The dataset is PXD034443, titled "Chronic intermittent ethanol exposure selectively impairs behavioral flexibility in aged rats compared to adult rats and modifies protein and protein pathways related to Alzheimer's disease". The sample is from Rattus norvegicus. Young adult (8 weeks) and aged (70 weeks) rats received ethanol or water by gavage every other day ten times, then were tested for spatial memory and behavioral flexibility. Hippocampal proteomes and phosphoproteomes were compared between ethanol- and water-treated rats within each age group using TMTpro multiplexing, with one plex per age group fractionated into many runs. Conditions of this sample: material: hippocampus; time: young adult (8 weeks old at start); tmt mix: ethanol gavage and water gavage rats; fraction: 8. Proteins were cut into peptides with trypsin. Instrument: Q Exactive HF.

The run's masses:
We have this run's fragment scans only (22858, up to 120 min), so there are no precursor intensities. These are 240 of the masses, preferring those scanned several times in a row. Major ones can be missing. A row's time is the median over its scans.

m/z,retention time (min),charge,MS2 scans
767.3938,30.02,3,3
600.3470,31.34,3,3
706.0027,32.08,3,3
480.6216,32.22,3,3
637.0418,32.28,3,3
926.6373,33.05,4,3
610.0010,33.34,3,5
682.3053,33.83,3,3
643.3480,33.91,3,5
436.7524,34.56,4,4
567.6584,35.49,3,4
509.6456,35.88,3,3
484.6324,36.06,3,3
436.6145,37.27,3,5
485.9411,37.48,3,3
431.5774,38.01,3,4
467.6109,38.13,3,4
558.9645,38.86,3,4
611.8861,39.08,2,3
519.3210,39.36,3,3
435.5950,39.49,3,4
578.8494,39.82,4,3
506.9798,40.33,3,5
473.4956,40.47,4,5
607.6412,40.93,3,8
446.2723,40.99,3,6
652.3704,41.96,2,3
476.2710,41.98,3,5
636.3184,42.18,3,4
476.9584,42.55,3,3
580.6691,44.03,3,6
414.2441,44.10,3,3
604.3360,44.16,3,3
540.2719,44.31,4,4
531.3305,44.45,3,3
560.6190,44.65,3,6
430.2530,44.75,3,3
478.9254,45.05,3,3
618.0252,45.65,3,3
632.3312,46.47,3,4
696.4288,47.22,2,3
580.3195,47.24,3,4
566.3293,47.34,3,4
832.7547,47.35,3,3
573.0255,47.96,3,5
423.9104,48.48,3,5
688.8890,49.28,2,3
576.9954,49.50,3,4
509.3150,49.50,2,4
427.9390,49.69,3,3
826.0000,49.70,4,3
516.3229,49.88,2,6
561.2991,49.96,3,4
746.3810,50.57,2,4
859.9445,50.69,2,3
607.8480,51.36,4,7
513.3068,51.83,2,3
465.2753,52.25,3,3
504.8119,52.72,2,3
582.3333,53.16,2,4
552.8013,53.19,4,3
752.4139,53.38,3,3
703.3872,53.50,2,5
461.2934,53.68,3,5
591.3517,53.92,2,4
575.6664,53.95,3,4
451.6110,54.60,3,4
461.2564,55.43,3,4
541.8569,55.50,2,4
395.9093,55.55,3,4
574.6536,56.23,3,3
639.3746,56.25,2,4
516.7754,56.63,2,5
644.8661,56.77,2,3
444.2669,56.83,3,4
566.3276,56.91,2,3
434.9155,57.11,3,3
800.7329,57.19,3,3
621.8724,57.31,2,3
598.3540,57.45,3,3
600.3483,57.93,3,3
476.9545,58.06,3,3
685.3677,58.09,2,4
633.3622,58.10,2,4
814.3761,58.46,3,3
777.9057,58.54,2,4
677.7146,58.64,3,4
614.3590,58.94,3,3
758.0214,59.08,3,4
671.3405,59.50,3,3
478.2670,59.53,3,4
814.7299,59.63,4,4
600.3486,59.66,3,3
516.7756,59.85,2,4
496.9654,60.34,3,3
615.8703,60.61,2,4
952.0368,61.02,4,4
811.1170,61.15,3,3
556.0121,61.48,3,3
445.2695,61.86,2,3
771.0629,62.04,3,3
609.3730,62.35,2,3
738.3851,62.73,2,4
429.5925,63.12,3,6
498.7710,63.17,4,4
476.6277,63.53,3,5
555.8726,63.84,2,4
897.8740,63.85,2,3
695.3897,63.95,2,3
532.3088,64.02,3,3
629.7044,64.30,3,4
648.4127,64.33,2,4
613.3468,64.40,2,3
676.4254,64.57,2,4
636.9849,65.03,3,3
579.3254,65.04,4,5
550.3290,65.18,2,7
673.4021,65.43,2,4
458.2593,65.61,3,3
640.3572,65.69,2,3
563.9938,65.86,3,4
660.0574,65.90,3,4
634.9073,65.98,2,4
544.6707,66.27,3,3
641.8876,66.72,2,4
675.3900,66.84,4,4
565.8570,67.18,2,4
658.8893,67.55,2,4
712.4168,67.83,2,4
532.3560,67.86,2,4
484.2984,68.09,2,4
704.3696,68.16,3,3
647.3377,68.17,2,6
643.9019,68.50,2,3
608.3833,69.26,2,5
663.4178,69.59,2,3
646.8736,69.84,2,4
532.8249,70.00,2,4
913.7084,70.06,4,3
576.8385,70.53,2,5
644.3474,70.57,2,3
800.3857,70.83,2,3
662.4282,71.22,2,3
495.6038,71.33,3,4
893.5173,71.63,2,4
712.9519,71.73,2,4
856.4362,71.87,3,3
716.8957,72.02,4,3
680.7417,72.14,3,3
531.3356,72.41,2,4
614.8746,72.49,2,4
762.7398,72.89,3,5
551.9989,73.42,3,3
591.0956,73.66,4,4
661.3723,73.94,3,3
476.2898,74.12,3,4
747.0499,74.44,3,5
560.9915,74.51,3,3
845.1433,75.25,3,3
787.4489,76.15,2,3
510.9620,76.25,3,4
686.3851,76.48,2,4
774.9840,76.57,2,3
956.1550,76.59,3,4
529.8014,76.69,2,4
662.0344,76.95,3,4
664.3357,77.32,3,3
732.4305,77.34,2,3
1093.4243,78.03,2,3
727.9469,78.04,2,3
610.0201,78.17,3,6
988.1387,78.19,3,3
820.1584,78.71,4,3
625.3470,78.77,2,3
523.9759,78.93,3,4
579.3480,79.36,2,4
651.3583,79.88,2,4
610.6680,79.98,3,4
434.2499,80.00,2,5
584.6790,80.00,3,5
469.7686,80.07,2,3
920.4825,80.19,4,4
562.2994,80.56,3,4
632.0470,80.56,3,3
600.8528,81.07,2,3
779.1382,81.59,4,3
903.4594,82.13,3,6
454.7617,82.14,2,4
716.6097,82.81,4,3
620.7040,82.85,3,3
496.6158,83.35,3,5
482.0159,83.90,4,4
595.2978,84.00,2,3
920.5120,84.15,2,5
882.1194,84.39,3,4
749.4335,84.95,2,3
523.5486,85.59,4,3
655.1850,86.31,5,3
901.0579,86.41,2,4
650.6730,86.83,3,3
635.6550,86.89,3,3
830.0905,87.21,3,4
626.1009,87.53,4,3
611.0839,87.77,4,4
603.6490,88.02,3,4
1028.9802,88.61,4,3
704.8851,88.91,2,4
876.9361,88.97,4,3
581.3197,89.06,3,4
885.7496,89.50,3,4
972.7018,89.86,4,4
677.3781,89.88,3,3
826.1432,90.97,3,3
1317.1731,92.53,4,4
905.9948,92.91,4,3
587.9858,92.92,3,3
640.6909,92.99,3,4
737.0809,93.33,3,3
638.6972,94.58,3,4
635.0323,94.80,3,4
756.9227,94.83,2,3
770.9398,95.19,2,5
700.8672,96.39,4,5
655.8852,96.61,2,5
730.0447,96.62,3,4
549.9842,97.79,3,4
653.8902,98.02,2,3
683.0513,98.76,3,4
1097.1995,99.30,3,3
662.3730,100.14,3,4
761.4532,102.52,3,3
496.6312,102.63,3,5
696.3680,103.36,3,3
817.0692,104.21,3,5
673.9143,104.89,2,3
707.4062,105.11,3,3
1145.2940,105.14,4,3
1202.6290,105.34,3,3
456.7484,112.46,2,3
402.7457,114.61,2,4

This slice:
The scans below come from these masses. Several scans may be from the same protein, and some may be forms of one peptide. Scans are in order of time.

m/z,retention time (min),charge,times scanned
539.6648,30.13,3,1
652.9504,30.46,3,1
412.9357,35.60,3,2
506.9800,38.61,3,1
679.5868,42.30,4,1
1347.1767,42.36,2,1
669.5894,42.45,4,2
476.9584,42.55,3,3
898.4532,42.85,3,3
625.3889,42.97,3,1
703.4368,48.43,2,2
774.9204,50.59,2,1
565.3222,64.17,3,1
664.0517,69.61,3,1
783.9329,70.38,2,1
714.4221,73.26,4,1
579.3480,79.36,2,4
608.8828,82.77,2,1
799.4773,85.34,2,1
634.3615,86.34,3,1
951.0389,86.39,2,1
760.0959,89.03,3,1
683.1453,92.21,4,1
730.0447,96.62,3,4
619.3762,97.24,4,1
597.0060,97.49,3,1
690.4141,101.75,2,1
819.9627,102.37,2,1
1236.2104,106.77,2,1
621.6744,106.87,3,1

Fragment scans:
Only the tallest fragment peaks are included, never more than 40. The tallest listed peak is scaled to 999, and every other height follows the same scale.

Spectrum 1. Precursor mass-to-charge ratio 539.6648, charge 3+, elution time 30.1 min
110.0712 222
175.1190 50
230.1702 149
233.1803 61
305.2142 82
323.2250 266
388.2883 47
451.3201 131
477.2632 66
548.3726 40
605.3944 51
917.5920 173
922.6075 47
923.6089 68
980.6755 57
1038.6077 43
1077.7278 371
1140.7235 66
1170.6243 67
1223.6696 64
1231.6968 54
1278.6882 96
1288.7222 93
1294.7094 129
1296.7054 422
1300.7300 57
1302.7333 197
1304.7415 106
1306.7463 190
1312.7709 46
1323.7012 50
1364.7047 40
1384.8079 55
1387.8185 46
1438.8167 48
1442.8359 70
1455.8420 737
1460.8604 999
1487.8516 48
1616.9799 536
Peaks accounted for: 305.2142 -> intact tag, 451.3201 -> y1, 477.2632 -> b2, 1140.7235 -> y5, 1616.9799 -> precursor
Proposed peptide: (+304.21)-GDK(+304.21)AGEK(+304.21)
Conf.: 90%

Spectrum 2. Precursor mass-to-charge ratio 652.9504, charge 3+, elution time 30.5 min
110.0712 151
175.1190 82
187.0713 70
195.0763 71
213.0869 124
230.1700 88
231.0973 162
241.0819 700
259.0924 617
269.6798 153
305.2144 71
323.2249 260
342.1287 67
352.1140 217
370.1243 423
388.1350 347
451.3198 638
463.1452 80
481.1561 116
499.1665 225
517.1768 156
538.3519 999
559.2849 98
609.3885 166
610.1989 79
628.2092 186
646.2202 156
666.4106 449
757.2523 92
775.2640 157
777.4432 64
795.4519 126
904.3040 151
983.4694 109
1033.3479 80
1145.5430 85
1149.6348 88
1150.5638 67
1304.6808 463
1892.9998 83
Peaks accounted for: 187.0713 -> int(EG), 231.0973 -> a2, 241.0819 -> b2-H2O, 259.0924 -> b2, 269.6798 -> y2++, 305.2144 -> intact tag, 370.1243 -> b3-H2O, 388.1350 -> b3, 451.3198 -> y1, 499.1665 -> b4-H2O, 517.1768 -> b4, 538.3519 -> y2, 609.3885 -> y3, 628.2092 -> b5-H2O, 646.2202 -> b5, 666.4106 -> y4, 757.2523 -> b6-H2O, 775.2640 -> b6, 777.4432 -> y5-H2O, 795.4519 -> y5, 904.3040 -> b7, 1033.3479 -> b8
Proposed peptide: EEEEEEEEEEGASK(+304.21)
Conf.: 99%

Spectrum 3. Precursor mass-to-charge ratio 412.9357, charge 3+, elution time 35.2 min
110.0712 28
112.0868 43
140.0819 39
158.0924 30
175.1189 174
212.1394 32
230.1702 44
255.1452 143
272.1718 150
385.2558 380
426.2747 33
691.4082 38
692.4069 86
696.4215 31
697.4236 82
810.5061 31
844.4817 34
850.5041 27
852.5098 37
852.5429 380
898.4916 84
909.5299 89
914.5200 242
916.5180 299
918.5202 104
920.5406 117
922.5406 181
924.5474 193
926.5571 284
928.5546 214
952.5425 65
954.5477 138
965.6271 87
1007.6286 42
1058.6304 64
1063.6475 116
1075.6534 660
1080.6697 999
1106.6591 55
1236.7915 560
Peaks accounted for: -
Proposed peptide: unassigned

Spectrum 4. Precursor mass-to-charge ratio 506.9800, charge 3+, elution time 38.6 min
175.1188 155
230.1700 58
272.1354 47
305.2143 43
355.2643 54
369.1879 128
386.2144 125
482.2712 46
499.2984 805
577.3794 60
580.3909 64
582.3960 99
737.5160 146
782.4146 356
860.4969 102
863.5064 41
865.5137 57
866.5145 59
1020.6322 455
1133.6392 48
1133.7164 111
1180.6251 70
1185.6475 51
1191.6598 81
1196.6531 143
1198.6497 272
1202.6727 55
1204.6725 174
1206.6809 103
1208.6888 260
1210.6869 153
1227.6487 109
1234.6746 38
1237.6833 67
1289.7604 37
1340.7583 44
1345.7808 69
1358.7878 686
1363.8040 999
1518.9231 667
Peaks accounted for: 175.1188 -> y1, 272.1354 -> y2-NH3, 305.2143 -> intact tag, 369.1879 -> y3-NH3, 386.2144 -> y3, 482.2712 -> y4-NH3, 499.2984 -> y4, 737.5160 -> b1, 782.4146 -> y7, 1020.6322 -> b4, 1133.7164 -> b5, 1518.9231 -> precursor
Proposed peptide: (+304.21)-K(+304.21)PADIPNR
Conf.: 99%

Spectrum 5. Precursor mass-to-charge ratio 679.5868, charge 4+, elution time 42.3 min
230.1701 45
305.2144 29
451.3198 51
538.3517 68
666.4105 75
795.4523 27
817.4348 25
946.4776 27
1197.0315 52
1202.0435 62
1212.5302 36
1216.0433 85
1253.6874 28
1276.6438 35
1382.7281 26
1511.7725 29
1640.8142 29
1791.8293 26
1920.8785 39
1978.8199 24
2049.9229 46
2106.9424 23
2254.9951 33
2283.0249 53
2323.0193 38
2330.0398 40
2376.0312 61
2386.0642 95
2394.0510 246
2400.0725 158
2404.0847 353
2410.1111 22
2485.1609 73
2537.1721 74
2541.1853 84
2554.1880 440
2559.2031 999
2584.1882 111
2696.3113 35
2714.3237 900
Peaks accounted for: 305.2144 -> intact tag, 451.3198 -> y1, 538.3517 -> y2, 666.4105 -> y4, 795.4523 -> y5, 946.4776 -> y6, 1253.6874 -> b5, 1382.7281 -> b6, 1511.7725 -> b7, 1640.8142 -> b8, 1920.8785 -> b10, 1978.8199 -> y14, 2049.9229 -> b11, 2106.9424 -> b12
Proposed peptide: (+304.21)-K(+304.21)EEEEEEEEEEGASK(+304.21), carrying a sodium ion in place of a proton (+21.982 Da) at an undetermined site
Conf.: 40%
Runners-up: other - 60%

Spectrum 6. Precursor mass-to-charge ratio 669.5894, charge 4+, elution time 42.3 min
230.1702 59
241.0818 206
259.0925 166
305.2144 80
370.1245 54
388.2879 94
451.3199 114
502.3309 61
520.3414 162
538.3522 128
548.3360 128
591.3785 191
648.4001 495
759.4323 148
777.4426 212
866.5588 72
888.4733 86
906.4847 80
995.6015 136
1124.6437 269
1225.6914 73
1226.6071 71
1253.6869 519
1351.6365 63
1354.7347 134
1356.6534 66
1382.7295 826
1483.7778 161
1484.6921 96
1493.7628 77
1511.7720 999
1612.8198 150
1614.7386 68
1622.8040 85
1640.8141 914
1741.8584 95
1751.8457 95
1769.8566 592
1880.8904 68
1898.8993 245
Peaks accounted for: 241.0818 -> int(EE-H2O), 259.0925 -> int(EE), 305.2144 -> intact tag, 451.3199 -> y1, 502.3309 -> y2-H2O, 520.3414 -> y2, 591.3785 -> y3, 648.4001 -> y4, 759.4323 -> y5-H2O, 777.4426 -> y5, 866.5588 -> b2, 888.4733 -> y6-H2O, 906.4847 -> y6, 995.6015 -> b3, 1124.6437 -> b4, 1225.6914 -> a5, 1253.6869 -> b5, 1354.7347 -> a6, 1382.7295 -> b6, 1483.7778 -> a7, 1493.7628 -> b7-H2O, 1511.7720 -> b7, 1612.8198 -> a8, 1622.8040 -> b8-H2O, 1640.8141 -> b8, 1741.8584 -> a9, 1751.8457 -> b9-H2O, 1769.8566 -> b9, 1880.8904 -> b10-H2O, 1898.8993 -> b10
Proposed peptide: (+304.21)-K(+304.21)EEEEEEEEEEGAS(-18.01)K(+304.21)
Conf.: 90%

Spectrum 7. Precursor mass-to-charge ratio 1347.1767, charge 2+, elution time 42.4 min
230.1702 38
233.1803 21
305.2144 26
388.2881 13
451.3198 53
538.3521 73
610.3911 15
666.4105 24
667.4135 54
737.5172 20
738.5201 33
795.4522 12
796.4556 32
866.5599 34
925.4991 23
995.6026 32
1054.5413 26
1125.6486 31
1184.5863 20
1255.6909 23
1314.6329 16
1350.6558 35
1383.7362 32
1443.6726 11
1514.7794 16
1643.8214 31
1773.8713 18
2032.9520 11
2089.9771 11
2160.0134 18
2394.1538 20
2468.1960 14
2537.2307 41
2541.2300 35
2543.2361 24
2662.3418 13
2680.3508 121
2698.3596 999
Compared with scan 6, this peptide measures about 18.01 Da heavier. Recurring here: that scan's b2, b3 and y1. Moved by the same mass: scan 6's y2 to 538.3521, y4 to 666.4105, y5 to 795.4522.
Peaks accounted for: 305.2144 -> intact tag, 451.3198 -> y1, 538.3521 -> y2, 666.4105 -> y4, 737.5172 -> b1, 795.4522 -> y5, 866.5599 -> b2, 995.6026 -> b3
Proposed peptide: (+304.21)-K(+304.21)EEEEEEEEEEGASK(+304.21)
Conf.: 90%

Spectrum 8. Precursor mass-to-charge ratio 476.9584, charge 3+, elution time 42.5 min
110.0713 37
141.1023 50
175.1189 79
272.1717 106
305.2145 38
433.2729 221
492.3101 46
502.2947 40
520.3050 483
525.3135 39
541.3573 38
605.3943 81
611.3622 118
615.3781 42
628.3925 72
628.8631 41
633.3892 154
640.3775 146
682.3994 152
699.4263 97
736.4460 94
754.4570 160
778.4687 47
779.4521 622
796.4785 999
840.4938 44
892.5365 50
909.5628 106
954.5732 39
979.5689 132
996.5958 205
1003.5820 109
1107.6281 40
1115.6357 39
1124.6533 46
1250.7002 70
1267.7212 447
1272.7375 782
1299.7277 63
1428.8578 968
Peaks accounted for: 175.1189 -> y1, 272.1717 -> y2, 305.2145 -> intact tag, 433.2729 -> b1, 492.3101 -> a2, 502.2947 -> b2-H2O, 520.3050 -> b2, 525.3135 -> int(PASIR), 541.3573 -> y4, 605.3943 -> a3, 611.3622 -> y5-NH3, 615.3781 -> b3-H2O, 628.3925 -> y5, 633.3892 -> b3, 682.3994 -> y6-NH3, 699.4263 -> y6, 778.4687 -> y7-H2O, 779.4521 -> y7-NH3, 796.4785 -> y7, 892.5365 -> y8-NH3, 909.5628 -> y8, 979.5689 -> y9-NH3, 996.5958 -> y9, 1428.8578 -> precursor
Proposed peptide: (+304.21)-QSLPASIRPR
Conf.: 99%

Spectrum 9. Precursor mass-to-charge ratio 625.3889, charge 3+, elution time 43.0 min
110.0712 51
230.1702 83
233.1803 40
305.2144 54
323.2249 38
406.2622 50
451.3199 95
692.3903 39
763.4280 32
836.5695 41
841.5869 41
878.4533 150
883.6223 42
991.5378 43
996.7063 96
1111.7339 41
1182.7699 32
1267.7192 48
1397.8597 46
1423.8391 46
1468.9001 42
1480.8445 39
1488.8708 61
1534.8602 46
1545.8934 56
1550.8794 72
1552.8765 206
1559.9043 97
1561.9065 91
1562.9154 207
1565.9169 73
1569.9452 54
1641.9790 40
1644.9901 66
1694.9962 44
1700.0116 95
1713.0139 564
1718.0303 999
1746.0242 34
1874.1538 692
Peaks accounted for: 305.2144 -> intact tag, 406.2622 -> b1, 451.3199 -> y1, 692.3903 -> b4, 763.4280 -> b5, 878.4533 -> b6, 883.6223 -> y2, 991.5378 -> b7, 996.7063 -> y3, 1111.7339 -> y4, 1182.7699 -> y5, 1397.8597 -> y7, 1423.8391 -> b8, 1468.9001 -> y8, 1874.1538 -> precursor
Proposed peptide: (+304.21)-TASQADIK(+304.21)K(+304.21)
Conf.: 99%

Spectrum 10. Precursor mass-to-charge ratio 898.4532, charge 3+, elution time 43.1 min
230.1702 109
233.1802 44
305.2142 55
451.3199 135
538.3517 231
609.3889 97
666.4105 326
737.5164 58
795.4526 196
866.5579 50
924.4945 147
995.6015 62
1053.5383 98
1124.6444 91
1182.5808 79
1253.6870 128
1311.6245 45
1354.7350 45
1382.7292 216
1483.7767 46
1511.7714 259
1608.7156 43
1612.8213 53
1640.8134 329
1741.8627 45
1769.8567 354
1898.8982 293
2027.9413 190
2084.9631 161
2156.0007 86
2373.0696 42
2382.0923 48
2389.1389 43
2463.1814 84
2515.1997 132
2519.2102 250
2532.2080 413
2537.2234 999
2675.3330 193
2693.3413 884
Same neutral mass as scan 7, in a different charge state. Recurring here: that scan's b1, b2, b3, y1, y2, y4 and y5.
Peaks accounted for: 305.2142 -> intact tag, 451.3199 -> y1, 538.3517 -> y2, 609.3889 -> y3, 666.4105 -> y4, 737.5164 -> b1, 795.4526 -> y5, 866.5579 -> b2, 924.4945 -> y6, 995.6015 -> b3, 1053.5383 -> y7, 1124.6444 -> b4, 1182.5808 -> y8, 1253.6870 -> b5, 1311.6245 -> y9, 1354.7350 -> a6, 1382.7292 -> b6, 1483.7767 -> a7, 1511.7714 -> b7, 1612.8213 -> a8, 1640.8134 -> b8, 1741.8627 -> a9, 1769.8567 -> b9, 1898.8982 -> b10, 2027.9413 -> b11, 2084.9631 -> b12, 2156.0007 -> b13, 2693.3413 -> precursor
Proposed peptide: (+304.21)-K(+304.21)EEEEEEEEEEGASK(+304.21)
Conf.: 99%

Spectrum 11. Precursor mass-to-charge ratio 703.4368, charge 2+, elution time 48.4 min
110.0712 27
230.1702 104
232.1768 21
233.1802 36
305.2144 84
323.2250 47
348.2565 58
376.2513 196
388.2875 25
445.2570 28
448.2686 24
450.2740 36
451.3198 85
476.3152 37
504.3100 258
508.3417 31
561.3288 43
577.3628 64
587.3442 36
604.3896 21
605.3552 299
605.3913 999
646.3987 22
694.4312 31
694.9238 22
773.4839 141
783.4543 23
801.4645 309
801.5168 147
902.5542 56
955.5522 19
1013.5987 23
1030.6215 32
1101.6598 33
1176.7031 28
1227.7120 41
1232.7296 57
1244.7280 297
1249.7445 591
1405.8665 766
Peaks accounted for: 305.2144 -> intact tag, 348.2565 -> a1, 376.2513 -> b1, 451.3198 -> y1, 476.3152 -> a2, 504.3100 -> b2, 508.3417 -> y2, 577.3628 -> a3, 587.3442 -> b3-H2O, 605.3552 -> b3, 605.3913 -> y3, 694.4312 -> precursor-H2O++, 694.9238 -> precursor-NH3++, 801.5168 -> y5, 902.5542 -> y6, 955.5522 -> b7, 1013.5987 -> y7-NH3, 1030.6215 -> y7, 1405.8665 -> precursor
Proposed peptide: (+304.21)-AQTPVPGK(+304.21)
Conf.: 99%

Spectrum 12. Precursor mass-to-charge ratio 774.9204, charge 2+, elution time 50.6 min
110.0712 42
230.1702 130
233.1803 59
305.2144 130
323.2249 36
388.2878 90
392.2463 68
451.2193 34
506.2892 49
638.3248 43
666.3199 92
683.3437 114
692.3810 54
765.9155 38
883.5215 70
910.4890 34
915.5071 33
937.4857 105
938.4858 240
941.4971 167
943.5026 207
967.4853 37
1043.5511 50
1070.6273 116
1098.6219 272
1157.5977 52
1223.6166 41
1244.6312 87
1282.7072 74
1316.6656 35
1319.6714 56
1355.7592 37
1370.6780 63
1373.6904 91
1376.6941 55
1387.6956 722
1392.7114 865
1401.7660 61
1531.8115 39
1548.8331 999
Peaks accounted for: 305.2144 -> intact tag, 392.2463 -> b1, 451.2193 -> y4, 506.2892 -> b2, 638.3248 -> a3, 666.3199 -> b3, 692.3810 -> b7++, 765.9155 -> precursor-H2O++, 883.5215 -> y5, 1043.5511 -> y6, 1070.6273 -> a4, 1098.6219 -> b4, 1157.5977 -> y7, 1282.7072 -> b6, 1548.8331 -> precursor
Proposed peptide: (+304.21)-SNC(+57.02)K(+304.21)PSTF
Conf.: 99%

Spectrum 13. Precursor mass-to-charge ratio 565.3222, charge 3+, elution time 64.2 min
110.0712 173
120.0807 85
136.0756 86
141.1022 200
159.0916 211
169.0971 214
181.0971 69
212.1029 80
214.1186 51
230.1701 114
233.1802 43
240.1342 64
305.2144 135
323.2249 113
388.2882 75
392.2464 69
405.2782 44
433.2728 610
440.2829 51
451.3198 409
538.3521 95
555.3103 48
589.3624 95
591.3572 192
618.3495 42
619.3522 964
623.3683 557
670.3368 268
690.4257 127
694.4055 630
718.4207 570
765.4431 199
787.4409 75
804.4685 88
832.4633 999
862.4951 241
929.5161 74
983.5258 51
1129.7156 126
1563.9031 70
Peaks accounted for: 141.1022 -> int(PA-CO), 159.0916 -> imm(W), 169.0971 -> int(PA), 212.1029 -> int(NP), 214.1186 -> int(VN), 240.1342 -> int(PAA), 305.2144 -> intact tag, 405.2782 -> a1, 433.2728 -> b1, 451.3198 -> y1, 591.3572 -> a2, 619.3522 -> b2, 623.3683 -> y3, 690.4257 -> a3, 694.4055 -> y4, 718.4207 -> b3, 765.4431 -> y5, 804.4685 -> a4, 832.4633 -> b4, 862.4951 -> y6, 929.5161 -> b5, 983.5258 -> b6-NH3
Proposed peptide: (+304.21)-QWVNPAAGDK(+304.21)
Conf.: 99%

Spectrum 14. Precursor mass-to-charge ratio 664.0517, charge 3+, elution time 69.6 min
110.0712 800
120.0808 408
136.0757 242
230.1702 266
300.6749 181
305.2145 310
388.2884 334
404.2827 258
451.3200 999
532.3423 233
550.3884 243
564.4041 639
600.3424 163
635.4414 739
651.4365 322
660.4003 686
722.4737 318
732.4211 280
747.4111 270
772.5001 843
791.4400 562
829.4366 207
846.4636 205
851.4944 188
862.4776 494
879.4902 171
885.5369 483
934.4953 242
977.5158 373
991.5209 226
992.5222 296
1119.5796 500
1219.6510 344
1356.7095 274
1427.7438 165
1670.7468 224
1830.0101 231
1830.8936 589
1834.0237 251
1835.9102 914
Peaks accounted for: 110.0712 -> imm(H), 305.2145 -> intact tag, 404.2827 -> b1, 451.3200 -> y1, 532.3423 -> b2, 564.4041 -> y2, 635.4414 -> y3, 660.4003 -> b3, 772.5001 -> y4, 791.4400 -> b4, 862.4776 -> b5, 991.5209 -> b6, 1119.5796 -> b7
Proposed peptide: (+304.21)-VQQMAEQVHALK(+304.21)
Conf.: 99%

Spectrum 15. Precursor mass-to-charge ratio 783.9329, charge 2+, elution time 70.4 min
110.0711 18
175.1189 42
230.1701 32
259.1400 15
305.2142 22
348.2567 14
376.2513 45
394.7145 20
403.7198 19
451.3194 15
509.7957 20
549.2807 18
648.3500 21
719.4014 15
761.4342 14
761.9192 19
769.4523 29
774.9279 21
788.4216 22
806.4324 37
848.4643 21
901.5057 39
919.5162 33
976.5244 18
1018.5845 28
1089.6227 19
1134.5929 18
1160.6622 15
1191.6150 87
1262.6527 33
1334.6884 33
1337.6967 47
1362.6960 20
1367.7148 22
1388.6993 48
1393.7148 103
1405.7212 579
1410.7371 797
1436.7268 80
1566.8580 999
Peaks accounted for: 175.1189 -> y1, 259.1400 -> y2-NH3, 305.2142 -> intact tag, 348.2567 -> a1, 376.2513 -> b1, 549.2807 -> y5, 648.3500 -> y6, 719.4014 -> b5, 761.4342 -> y7, 774.9279 -> precursor-H2O++, 788.4216 -> b6-H2O, 806.4324 -> b6, 848.4643 -> y8, 901.5057 -> b7-H2O, 919.5162 -> b7, 976.5244 -> y9, 1018.5845 -> b8, 1089.6227 -> b9, 1134.5929 -> y11, 1160.6622 -> b10, 1191.6150 -> y12, 1566.8580 -> precursor
Proposed peptide: (+304.21)-AGGTQSIVAAMTR
Conf.: 99%

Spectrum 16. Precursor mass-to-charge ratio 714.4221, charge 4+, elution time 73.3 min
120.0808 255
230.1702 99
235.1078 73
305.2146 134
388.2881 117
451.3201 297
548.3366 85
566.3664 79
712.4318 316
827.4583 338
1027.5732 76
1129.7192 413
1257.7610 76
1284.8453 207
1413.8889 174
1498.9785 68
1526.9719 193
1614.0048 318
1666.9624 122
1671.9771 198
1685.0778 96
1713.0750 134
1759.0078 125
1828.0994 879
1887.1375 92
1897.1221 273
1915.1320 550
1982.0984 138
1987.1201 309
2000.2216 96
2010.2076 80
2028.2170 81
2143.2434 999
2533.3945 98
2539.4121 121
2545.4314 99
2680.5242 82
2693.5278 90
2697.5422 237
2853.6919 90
Peaks accounted for: 120.0808 -> imm(F), 305.2146 -> intact tag, 451.3201 -> y1, 548.3366 -> y2-NH3, 712.4318 -> y3, 827.4583 -> y4, 1027.5732 -> y6, 1284.8453 -> b3, 1413.8889 -> b4, 1498.9785 -> a5, 1526.9719 -> b5, 1614.0048 -> b6, 1685.0778 -> a7, 1713.0750 -> b7, 1828.0994 -> b8, 1887.1375 -> a9, 1897.1221 -> b9-H2O, 1915.1320 -> b9, 2000.2216 -> a10, 2010.2076 -> b10-H2O, 2028.2170 -> b10, 2143.2434 -> b11
Proposed peptide: (+304.21)-K(+304.21)K(+304.21)DEISVDSLDFNK(+304.21)
Conf.: 99%

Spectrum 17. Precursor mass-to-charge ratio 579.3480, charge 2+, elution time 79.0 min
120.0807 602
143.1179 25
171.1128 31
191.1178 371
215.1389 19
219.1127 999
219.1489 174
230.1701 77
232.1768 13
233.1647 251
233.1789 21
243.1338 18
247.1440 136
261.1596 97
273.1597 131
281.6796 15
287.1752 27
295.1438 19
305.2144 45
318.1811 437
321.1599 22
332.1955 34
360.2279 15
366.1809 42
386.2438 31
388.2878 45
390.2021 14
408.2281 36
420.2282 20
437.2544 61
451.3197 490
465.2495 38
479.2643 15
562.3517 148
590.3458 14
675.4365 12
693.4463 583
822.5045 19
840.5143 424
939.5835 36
Peaks accounted for: 120.0807 -> imm(F), 143.1179 -> int(AV-CO), 171.1128 -> int(AV), 191.1178 -> a2, 215.1389 -> int(IE-CO), 219.1127 -> b2, 219.1489 -> int(VF-CO), 233.1647 -> int(FI-CO), 243.1338 -> int(IE), 247.1440 -> int(VF), 261.1596 -> int(FI), 305.2144 -> intact tag, 318.1811 -> b3, 360.2279 -> int(VFI), 390.2021 -> int(FIE), 437.2544 -> a4, 451.3197 -> y1, 465.2495 -> b4, 562.3517 -> y2-H2O, 675.4365 -> y3-H2O, 693.4463 -> y3, 822.5045 -> y4-H2O, 840.5143 -> y4, 939.5835 -> y5
Proposed peptide: FAVFIEK(+304.21)
Conf.: 90%

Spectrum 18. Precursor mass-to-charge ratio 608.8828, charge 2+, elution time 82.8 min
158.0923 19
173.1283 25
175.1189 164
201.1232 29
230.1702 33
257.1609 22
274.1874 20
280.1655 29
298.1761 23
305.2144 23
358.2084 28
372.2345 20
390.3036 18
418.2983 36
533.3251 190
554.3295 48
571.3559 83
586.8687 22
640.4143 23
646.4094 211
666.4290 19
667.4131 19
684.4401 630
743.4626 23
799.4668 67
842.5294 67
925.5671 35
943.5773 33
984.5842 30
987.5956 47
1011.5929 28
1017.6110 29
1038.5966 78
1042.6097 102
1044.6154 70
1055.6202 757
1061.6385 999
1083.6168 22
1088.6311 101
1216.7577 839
Peaks accounted for: 158.0923 -> y1-NH3, 175.1189 -> y1, 257.1609 -> y2-NH3, 274.1874 -> y2, 280.1655 -> int(PVT-H2O), 298.1761 -> int(PVT), 305.2144 -> intact tag, 358.2084 -> y3-NH3, 390.3036 -> a1, 418.2983 -> b1, 533.3251 -> b2, 554.3295 -> y5-NH3, 571.3559 -> y5, 646.4094 -> b3, 666.4290 -> y6-H2O, 667.4131 -> y6-NH3, 684.4401 -> y6, 743.4626 -> b4, 799.4668 -> y7, 842.5294 -> b5, 925.5671 -> b6-H2O, 943.5773 -> b6, 1216.7577 -> precursor
Proposed peptide: (+304.21)-LDLPVTVR
Conf.: 99%

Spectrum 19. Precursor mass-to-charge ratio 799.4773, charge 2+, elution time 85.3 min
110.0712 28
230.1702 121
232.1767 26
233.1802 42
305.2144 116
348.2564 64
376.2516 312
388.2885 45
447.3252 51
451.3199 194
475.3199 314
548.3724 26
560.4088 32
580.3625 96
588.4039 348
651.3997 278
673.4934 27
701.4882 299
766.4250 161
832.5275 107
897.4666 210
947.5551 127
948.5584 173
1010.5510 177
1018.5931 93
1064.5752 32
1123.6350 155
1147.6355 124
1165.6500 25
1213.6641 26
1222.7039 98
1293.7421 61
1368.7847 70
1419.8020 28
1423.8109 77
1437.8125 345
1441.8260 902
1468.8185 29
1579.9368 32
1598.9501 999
Peaks accounted for: 305.2144 -> intact tag, 348.2564 -> a1, 376.2516 -> b1, 447.3252 -> a2, 451.3199 -> y1, 475.3199 -> b2, 560.4088 -> a3, 580.3625 -> y2, 588.4039 -> b3, 651.3997 -> y3, 673.4934 -> a4, 701.4882 -> b4, 766.4250 -> y4, 832.5275 -> b5, 897.4666 -> y5, 947.5551 -> b6, 1010.5510 -> y6, 1018.5931 -> b7, 1123.6350 -> y7, 1147.6355 -> b8, 1222.7039 -> y8
Proposed peptide: (+304.21)-AVLLMDAEK(+304.21)
Conf.: 99%

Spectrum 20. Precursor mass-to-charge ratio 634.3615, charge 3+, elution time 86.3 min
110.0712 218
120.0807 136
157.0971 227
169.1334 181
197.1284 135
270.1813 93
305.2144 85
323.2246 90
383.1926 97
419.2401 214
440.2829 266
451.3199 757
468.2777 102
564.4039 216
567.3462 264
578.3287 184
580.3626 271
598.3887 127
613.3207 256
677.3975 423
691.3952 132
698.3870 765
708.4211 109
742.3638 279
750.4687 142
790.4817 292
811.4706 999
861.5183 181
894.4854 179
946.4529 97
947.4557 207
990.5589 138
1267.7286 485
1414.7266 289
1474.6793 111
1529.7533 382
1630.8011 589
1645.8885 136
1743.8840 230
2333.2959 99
Peaks accounted for: 305.2144 -> intact tag, 383.1926 -> int(PVAD), 440.2829 -> a1, 451.3199 -> y1, 468.2777 -> b1, 567.3462 -> b2, 580.3626 -> y2, 691.3952 -> y3-NH3, 698.3870 -> b3, 708.4211 -> y3, 811.4706 -> b4, 894.4854 -> y5
Proposed peptide: (+304.21)-YVMLPVADQEK(+304.21)
Conf.: 99%

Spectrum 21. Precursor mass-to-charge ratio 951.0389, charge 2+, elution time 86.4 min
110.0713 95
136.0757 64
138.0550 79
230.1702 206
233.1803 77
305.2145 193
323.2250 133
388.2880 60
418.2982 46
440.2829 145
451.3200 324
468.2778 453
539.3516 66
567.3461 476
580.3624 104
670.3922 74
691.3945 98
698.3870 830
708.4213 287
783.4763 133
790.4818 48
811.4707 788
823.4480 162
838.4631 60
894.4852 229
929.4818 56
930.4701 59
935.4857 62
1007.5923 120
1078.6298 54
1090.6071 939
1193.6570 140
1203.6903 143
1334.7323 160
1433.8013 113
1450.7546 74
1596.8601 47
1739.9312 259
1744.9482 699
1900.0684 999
The same neutral mass as scan 20, in a different charge state and at about the same time. Shared peaks include that scan's b1, b2, b3, b4, y1, y2, y3 and y5.
Peaks accounted for: 136.0757 -> imm(Y), 305.2145 -> intact tag, 440.2829 -> a1, 451.3200 -> y1, 468.2778 -> b1, 539.3516 -> a2, 567.3461 -> b2, 580.3624 -> y2, 670.3922 -> a3, 691.3945 -> y3-NH3, 698.3870 -> b3, 708.4213 -> y3, 783.4763 -> a4, 811.4707 -> b4, 823.4480 -> y4, 894.4852 -> y5, 1007.5923 -> b6, 1078.6298 -> b7, 1090.6071 -> y7, 1193.6570 -> b8, 1203.6903 -> y8, 1334.7323 -> y9, 1433.8013 -> y10, 1450.7546 -> b10
Proposed peptide: (+304.21)-YVMLPVADQEK(+304.21)
Conf.: 99%

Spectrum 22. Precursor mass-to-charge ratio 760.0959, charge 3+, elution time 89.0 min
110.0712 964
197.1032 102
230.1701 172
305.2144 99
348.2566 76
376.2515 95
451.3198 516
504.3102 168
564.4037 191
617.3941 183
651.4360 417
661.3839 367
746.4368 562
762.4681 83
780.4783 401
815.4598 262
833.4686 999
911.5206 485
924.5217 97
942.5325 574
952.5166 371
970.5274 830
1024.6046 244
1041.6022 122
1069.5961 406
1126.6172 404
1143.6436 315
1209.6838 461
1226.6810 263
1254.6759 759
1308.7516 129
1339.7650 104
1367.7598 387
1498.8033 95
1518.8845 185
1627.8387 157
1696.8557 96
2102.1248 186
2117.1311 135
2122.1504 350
Peaks accounted for: 110.0712 -> imm(H), 305.2144 -> intact tag, 348.2566 -> a1, 376.2515 -> b1, 451.3198 -> y1, 504.3102 -> b2, 564.4037 -> y2, 617.3941 -> b3, 651.4360 -> y3, 746.4368 -> b4, 762.4681 -> y4-H2O, 780.4783 -> y4, 815.4598 -> b5-H2O, 833.4686 -> b5, 911.5206 -> y5, 942.5325 -> a6, 952.5166 -> b6-H2O, 970.5274 -> b6, 1024.6046 -> y6, 1041.6022 -> a7, 1069.5961 -> b7, 1126.6172 -> b8, 1209.6838 -> y8, 1226.6810 -> a9, 1254.6759 -> b9, 1308.7516 -> y9, 1339.7650 -> a10, 1367.7598 -> b10, 1498.8033 -> b11, 1627.8387 -> b12, 1696.8557 -> b13-H2O
Proposed peptide: (+304.21)-AQLESHVGQLMESLK(+304.21)
Conf.: 99%

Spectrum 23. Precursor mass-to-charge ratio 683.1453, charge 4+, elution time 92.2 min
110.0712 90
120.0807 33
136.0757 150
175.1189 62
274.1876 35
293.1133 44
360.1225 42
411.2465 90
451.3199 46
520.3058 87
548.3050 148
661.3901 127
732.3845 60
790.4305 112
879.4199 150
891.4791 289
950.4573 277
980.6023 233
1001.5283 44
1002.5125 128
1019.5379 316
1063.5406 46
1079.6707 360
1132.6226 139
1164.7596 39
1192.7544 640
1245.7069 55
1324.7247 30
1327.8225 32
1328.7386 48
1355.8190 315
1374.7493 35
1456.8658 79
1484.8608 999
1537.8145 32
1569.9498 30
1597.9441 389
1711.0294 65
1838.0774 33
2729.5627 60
Peaks accounted for: 110.0712 -> imm(H), 136.0757 -> imm(Y), 175.1189 -> y1, 274.1876 -> y2, 293.1133 -> int(YE), 411.2465 -> y3, 548.3050 -> y4, 661.3901 -> y5, 790.4305 -> y6, 891.4791 -> y7, 980.6023 -> b3, 1001.5283 -> y8-H2O, 1002.5125 -> y8-NH3, 1019.5379 -> y8, 1079.6707 -> b4, 1132.6226 -> y9, 1164.7596 -> a5, 1192.7544 -> b5, 1245.7069 -> y10, 1327.8225 -> a6, 1355.8190 -> b6, 1374.7493 -> y11, 1456.8658 -> a7, 1484.8608 -> b7, 1537.8145 -> y12, 1569.9498 -> a8, 1597.9441 -> b8, 1711.0294 -> b9, 2729.5627 -> precursor
Proposed peptide: (+304.21)-K(+304.21)QDVIYELIQTELHHVR
Conf.: 99%

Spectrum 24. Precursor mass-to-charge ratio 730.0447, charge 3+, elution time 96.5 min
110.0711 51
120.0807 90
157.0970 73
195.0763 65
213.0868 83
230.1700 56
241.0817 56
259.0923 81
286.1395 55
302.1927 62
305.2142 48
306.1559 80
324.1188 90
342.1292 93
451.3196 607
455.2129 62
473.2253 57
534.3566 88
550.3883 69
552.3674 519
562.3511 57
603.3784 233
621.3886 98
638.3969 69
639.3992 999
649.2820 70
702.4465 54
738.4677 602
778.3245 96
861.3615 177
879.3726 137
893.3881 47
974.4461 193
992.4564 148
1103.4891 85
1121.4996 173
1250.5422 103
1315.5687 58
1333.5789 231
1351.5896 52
Peaks accounted for: 120.0807 -> imm(F), 157.0970 -> b2, 241.0817 -> int(EE-H2O), 259.0923 -> int(EE), 286.1395 -> b3, 305.2142 -> intact tag, 451.3196 -> y1, 473.2253 -> int(EETL), 534.3566 -> y2-H2O, 552.3674 -> y2, 621.3886 -> y3-H2O, 639.3992 -> y3, 649.2820 -> b6, 738.4677 -> y4, 778.3245 -> b7, 861.3615 -> b8-H2O, 879.3726 -> b8, 974.4461 -> b9-H2O, 992.4564 -> b9, 1103.4891 -> b10-H2O, 1121.4996 -> b10, 1250.5422 -> b11, 1333.5789 -> b12-H2O, 1351.5896 -> b12
Proposed peptide: VGESFEETLEETVVSTK(+304.21)
Conf.: 99%

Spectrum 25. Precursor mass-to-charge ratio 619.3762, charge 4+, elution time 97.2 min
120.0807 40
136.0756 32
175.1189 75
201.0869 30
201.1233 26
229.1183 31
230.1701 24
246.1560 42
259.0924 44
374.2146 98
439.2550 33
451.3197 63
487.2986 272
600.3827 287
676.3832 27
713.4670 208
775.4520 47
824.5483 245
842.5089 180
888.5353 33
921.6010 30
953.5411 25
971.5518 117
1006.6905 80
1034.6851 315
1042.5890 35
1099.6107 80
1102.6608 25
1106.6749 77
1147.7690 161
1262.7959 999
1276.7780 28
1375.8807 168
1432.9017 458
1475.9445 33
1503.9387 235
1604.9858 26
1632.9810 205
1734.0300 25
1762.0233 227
Peaks accounted for: 175.1189 -> y1, 201.0869 -> int(AE), 201.1233 -> int(LD-CO), 229.1183 -> int(LD), 246.1560 -> y2, 259.0924 -> int(EE), 374.2146 -> y3, 439.2550 -> int(PILD), 487.2986 -> y4, 600.3827 -> y5, 713.4670 -> y6, 824.5483 -> b2, 842.5089 -> y7, 921.6010 -> b3, 953.5411 -> y8-H2O, 971.5518 -> y8, 1006.6905 -> a4, 1034.6851 -> b4, 1042.5890 -> y9, 1099.6107 -> y10, 1147.7690 -> b5, 1262.7959 -> b6, 1375.8807 -> b7, 1432.9017 -> b8, 1475.9445 -> a9, 1503.9387 -> b9, 1604.9858 -> a10, 1632.9810 -> b10, 1734.0300 -> a11, 1762.0233 -> b11
Proposed peptide: (+304.21)-SK(+304.21)PILDLGAEELILQAR
Conf.: 99%

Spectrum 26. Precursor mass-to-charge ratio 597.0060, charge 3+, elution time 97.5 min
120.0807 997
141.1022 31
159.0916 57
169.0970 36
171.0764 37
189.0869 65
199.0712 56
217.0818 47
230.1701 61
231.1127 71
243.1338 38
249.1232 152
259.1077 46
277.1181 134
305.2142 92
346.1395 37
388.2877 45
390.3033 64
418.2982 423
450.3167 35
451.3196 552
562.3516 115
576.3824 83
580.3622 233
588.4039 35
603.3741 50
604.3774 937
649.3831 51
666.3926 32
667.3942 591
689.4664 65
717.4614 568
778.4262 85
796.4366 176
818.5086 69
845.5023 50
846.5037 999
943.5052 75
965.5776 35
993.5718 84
Peaks accounted for: 120.0807 -> imm(F), 159.0916 -> imm(W), 189.0869 -> int(ES-CO), 199.0712 -> int(ES-H2O), 217.0818 -> int(ES), 243.1338 -> int(IE), 249.1232 -> int(EF-CO), 259.1077 -> int(EF-H2O), 277.1181 -> int(EF), 305.2142 -> intact tag, 390.3033 -> a1, 418.2982 -> b1, 451.3196 -> y1, 562.3516 -> y2-H2O, 576.3824 -> a2, 580.3622 -> y2, 604.3774 -> b2, 649.3831 -> y3-H2O, 667.3942 -> y3, 689.4664 -> a3, 717.4614 -> b3, 778.4262 -> y4-H2O, 796.4366 -> y4, 818.5086 -> a4, 846.5037 -> b4, 943.5052 -> y5, 965.5776 -> a5, 993.5718 -> b5
Proposed peptide: (+304.21)-LWIEFESEK(+304.21)
Conf.: 99%

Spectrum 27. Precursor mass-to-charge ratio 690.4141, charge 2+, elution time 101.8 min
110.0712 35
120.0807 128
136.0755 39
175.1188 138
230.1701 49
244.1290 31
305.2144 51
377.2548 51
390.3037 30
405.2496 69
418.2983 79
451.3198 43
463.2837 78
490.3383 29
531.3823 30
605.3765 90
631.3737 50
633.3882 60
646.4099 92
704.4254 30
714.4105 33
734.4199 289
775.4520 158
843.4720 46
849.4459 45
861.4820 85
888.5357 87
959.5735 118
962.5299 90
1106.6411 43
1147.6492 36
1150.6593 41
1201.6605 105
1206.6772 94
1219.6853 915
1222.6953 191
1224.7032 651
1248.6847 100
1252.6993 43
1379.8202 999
Peaks accounted for: 120.0807 -> imm(F), 175.1188 -> y1, 305.2144 -> intact tag, 390.3037 -> a1, 418.2983 -> b1, 531.3823 -> b2, 605.3765 -> y5, 646.4099 -> b3, 734.4199 -> y6, 775.4520 -> b4, 849.4459 -> y7, 888.5357 -> b5, 959.5735 -> b6, 962.5299 -> y8, 1106.6411 -> b7, 1379.8202 -> precursor
Proposed peptide: (+304.21)-LLDELAFVR
Conf.: 99%

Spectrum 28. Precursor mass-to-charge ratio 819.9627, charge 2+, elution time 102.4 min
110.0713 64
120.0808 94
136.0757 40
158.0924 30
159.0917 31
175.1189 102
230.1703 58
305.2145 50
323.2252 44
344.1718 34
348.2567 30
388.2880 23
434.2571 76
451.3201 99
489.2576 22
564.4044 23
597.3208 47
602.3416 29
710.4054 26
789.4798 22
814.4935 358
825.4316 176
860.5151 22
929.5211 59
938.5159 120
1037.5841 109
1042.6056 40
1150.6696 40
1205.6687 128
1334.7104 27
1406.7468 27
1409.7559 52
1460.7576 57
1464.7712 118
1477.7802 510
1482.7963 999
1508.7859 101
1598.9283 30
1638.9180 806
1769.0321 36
Peaks accounted for: 136.0757 -> imm(Y), 158.0924 -> y1-NH3, 159.0917 -> imm(W), 175.1189 -> y1, 305.2145 -> intact tag, 344.1718 -> y2-NH3, 434.2571 -> b1, 489.2576 -> y3, 597.3208 -> b2, 602.3416 -> y4, 710.4054 -> b3, 814.4935 -> y6, 825.4316 -> b4, 929.5211 -> y7, 938.5159 -> b5, 1037.5841 -> b6, 1042.6056 -> y8, 1150.6696 -> b7, 1205.6687 -> y9, 1638.9180 -> precursor
Proposed peptide: (+304.21)-EYIDLVIQWR
Conf.: 99%

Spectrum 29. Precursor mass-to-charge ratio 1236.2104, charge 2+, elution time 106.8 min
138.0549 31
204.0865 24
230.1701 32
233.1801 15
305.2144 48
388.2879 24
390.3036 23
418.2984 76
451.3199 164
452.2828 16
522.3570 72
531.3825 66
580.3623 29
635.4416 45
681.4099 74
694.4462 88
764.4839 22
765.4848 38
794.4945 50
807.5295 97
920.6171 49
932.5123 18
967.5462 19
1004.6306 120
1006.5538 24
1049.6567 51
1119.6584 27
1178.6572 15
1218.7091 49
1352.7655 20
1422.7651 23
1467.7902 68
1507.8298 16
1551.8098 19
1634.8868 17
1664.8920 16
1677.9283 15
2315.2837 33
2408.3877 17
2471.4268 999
Peaks accounted for: 305.2144 -> intact tag, 390.3036 -> a1, 418.2984 -> b1, 451.3199 -> y1, 531.3825 -> b2, 580.3623 -> y2, 681.4099 -> y3, 694.4462 -> b3, 794.4945 -> y4, 807.5295 -> b4, 920.6171 -> b5, 1004.6306 -> y6, 1049.6567 -> b6, 1119.6584 -> y7, 1352.7655 -> b9, 1422.7651 -> y10, 1467.7902 -> b10, 1551.8098 -> y11, 1664.8920 -> y12, 1677.9283 -> b12, 2471.4268 -> precursor
Proposed peptide: (+304.21)-LLYLLESTDDPIITEK(+304.21)
Conf.: 99%

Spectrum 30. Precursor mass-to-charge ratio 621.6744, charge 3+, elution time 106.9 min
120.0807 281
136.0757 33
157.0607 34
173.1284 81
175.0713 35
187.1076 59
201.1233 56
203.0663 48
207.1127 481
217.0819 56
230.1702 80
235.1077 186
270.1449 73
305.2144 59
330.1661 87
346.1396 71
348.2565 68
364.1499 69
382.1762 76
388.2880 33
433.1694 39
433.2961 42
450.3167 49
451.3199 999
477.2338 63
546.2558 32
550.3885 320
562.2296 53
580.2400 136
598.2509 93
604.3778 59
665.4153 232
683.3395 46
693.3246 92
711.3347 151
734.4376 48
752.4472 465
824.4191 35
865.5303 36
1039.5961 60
Peaks accounted for: 120.0807 -> imm(F), 157.0607 -> int(SS-H2O), 173.1284 -> int(IS-CO), 175.0713 -> int(SS), 201.1233 -> int(IS), 203.0663 -> int(SD), 207.1127 -> a2, 217.0819 -> int(SE), 235.1077 -> b2, 305.2144 -> intact tag, 330.1661 -> int(SEI), 346.1396 -> int(FSE-H2O), 364.1499 -> int(FSE), 382.1762 -> b3, 451.3199 -> y1, 477.2338 -> int(FSEI), 550.3885 -> y2, 580.2400 -> b5-H2O, 598.2509 -> b5, 665.4153 -> y3, 683.3395 -> a6, 693.3246 -> b6-H2O, 711.3347 -> b6, 734.4376 -> y4-H2O, 752.4472 -> y4, 824.4191 -> b7, 865.5303 -> y5, 1039.5961 -> y7
Proposed peptide: SFFSEIISSISDVK(+304.21)
Conf.: 99%

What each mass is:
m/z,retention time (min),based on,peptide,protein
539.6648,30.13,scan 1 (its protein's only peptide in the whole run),(+304.21)-GDK(+304.21)AGEK(+304.21),Pde1c (rests on one peptide)
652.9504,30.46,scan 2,EEEEEEEEEEGASK(+304.21),Ina
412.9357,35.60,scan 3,not assigned,-
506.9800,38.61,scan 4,(+304.21)-K(+304.21)PADIPNR,Nedd4l
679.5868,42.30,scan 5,"(+304.21)-K(+304.21)EEEEEEEEEEGASK(+304.21), carrying a sodium ion in place of a proton (+21.982 Da) at an undetermined site (only a guess)","Ina, if the peptide is right"
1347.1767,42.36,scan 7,(+304.21)-K(+304.21)EEEEEEEEEEGASK(+304.21),Ina
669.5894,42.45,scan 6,(+304.21)-K(+304.21)EEEEEEEEEEGAS(-18.01)K(+304.21),Ina
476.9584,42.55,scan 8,(+304.21)-QSLPASIRPR,Map7d1
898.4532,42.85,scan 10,(+304.21)-K(+304.21)EEEEEEEEEEGASK(+304.21),Ina
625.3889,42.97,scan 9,(+304.21)-TASQADIK(+304.21)K(+304.21),Dnajc16
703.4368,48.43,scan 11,(+304.21)-AQTPVPGK(+304.21),Arhgef2
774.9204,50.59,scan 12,(+304.21)-SNC(+57.02)K(+304.21)PSTF,Psmd1
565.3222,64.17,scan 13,(+304.21)-QWVNPAAGDK(+304.21),Hp
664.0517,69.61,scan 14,(+304.21)-VQQMAEQVHALK(+304.21),Golga2
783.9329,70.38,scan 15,(+304.21)-AGGTQSIVAAMTR,Armc6
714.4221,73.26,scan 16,(+304.21)-K(+304.21)K(+304.21)DEISVDSLDFNK(+304.21),Ppp2r2a (or a close relative)
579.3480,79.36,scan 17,FAVFIEK(+304.21),Ina
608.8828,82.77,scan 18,(+304.21)-LDLPVTVR,Arhgef2
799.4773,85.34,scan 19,(+304.21)-AVLLMDAEK(+304.21),Nedd4l
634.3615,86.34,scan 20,(+304.21)-YVMLPVADQEK(+304.21),Hp
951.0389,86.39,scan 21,(+304.21)-YVMLPVADQEK(+304.21),Hp
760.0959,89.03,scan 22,(+304.21)-AQLESHVGQLMESLK(+304.21),Golga2
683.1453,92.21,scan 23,(+304.21)-K(+304.21)QDVIYELIQTELHHVR,Arhgef2
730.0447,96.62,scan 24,VGESFEETLEETVVSTK(+304.21),Ina
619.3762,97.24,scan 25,(+304.21)-SK(+304.21)PILDLGAEELILQAR,Armc6
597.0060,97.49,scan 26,(+304.21)-LWIEFESEK(+304.21),Nedd4l
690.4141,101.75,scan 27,(+304.21)-LLDELAFVR,Ina
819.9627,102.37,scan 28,(+304.21)-EYIDLVIQWR,Nedd4l
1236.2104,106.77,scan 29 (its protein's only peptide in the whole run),(+304.21)-LLYLLESTDDPIITEK(+304.21),Armc10 (rests on one peptide)
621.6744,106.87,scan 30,SFFSEIISSISDVK(+304.21),Ppp2r2a (or a close relative)

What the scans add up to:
- Scans 2, 6, 7, 10, 17, 24 and 27: 5 peptides of Alpha-internexin (Ina, P23565). These scans cover residues 105-111, 220-228, 448-462 and 471-487 of its 505 residues. Scan 5 may belong here too.
- Scans 4, 19, 26 and 28: 4 peptides of HECT-type E3 ubiquitin transferase (Nedd4l, F1LRN8). These scans cover residues 612-619, 650-658, 808-817 and 888-896 of its 977 residues.
- Scans 11, 18 and 23: 3 peptides of Rho guanine nucleotide exchange factor 2 (Arhgef2, Q5FVC2). These scans cover residues 237-253, 454-461 and 908-915 of its 985 residues.
- Scans 13, 20 and 21: 2 peptides of Haptoglobin (Hp, P06866). These scans cover residues 73-82 and 239-249 of its 347 residues.
- Scans 14 and 22: 2 peptides of Golgin subfamily A member 2 (Golga2, Q62839). These scans cover residues 373-387 and 411-422 of its 998 residues.
- Scans 15 and 25: 2 peptides of Armadillo repeat-containing protein 6 (Armc6, A0A9K3Y7P0). These scans cover residues 334-346 and 416-432 of its 468 residues.
- Scans 16 and 30: 2 peptides of Serine/threonine-protein phosphatase 2A 55 kDa regulatory subunit B alpha isoform (Ppp2r2a, P36876). These scans cover residues 279-292 and 404-417 of its 447 residues. Each could also come from a close relative.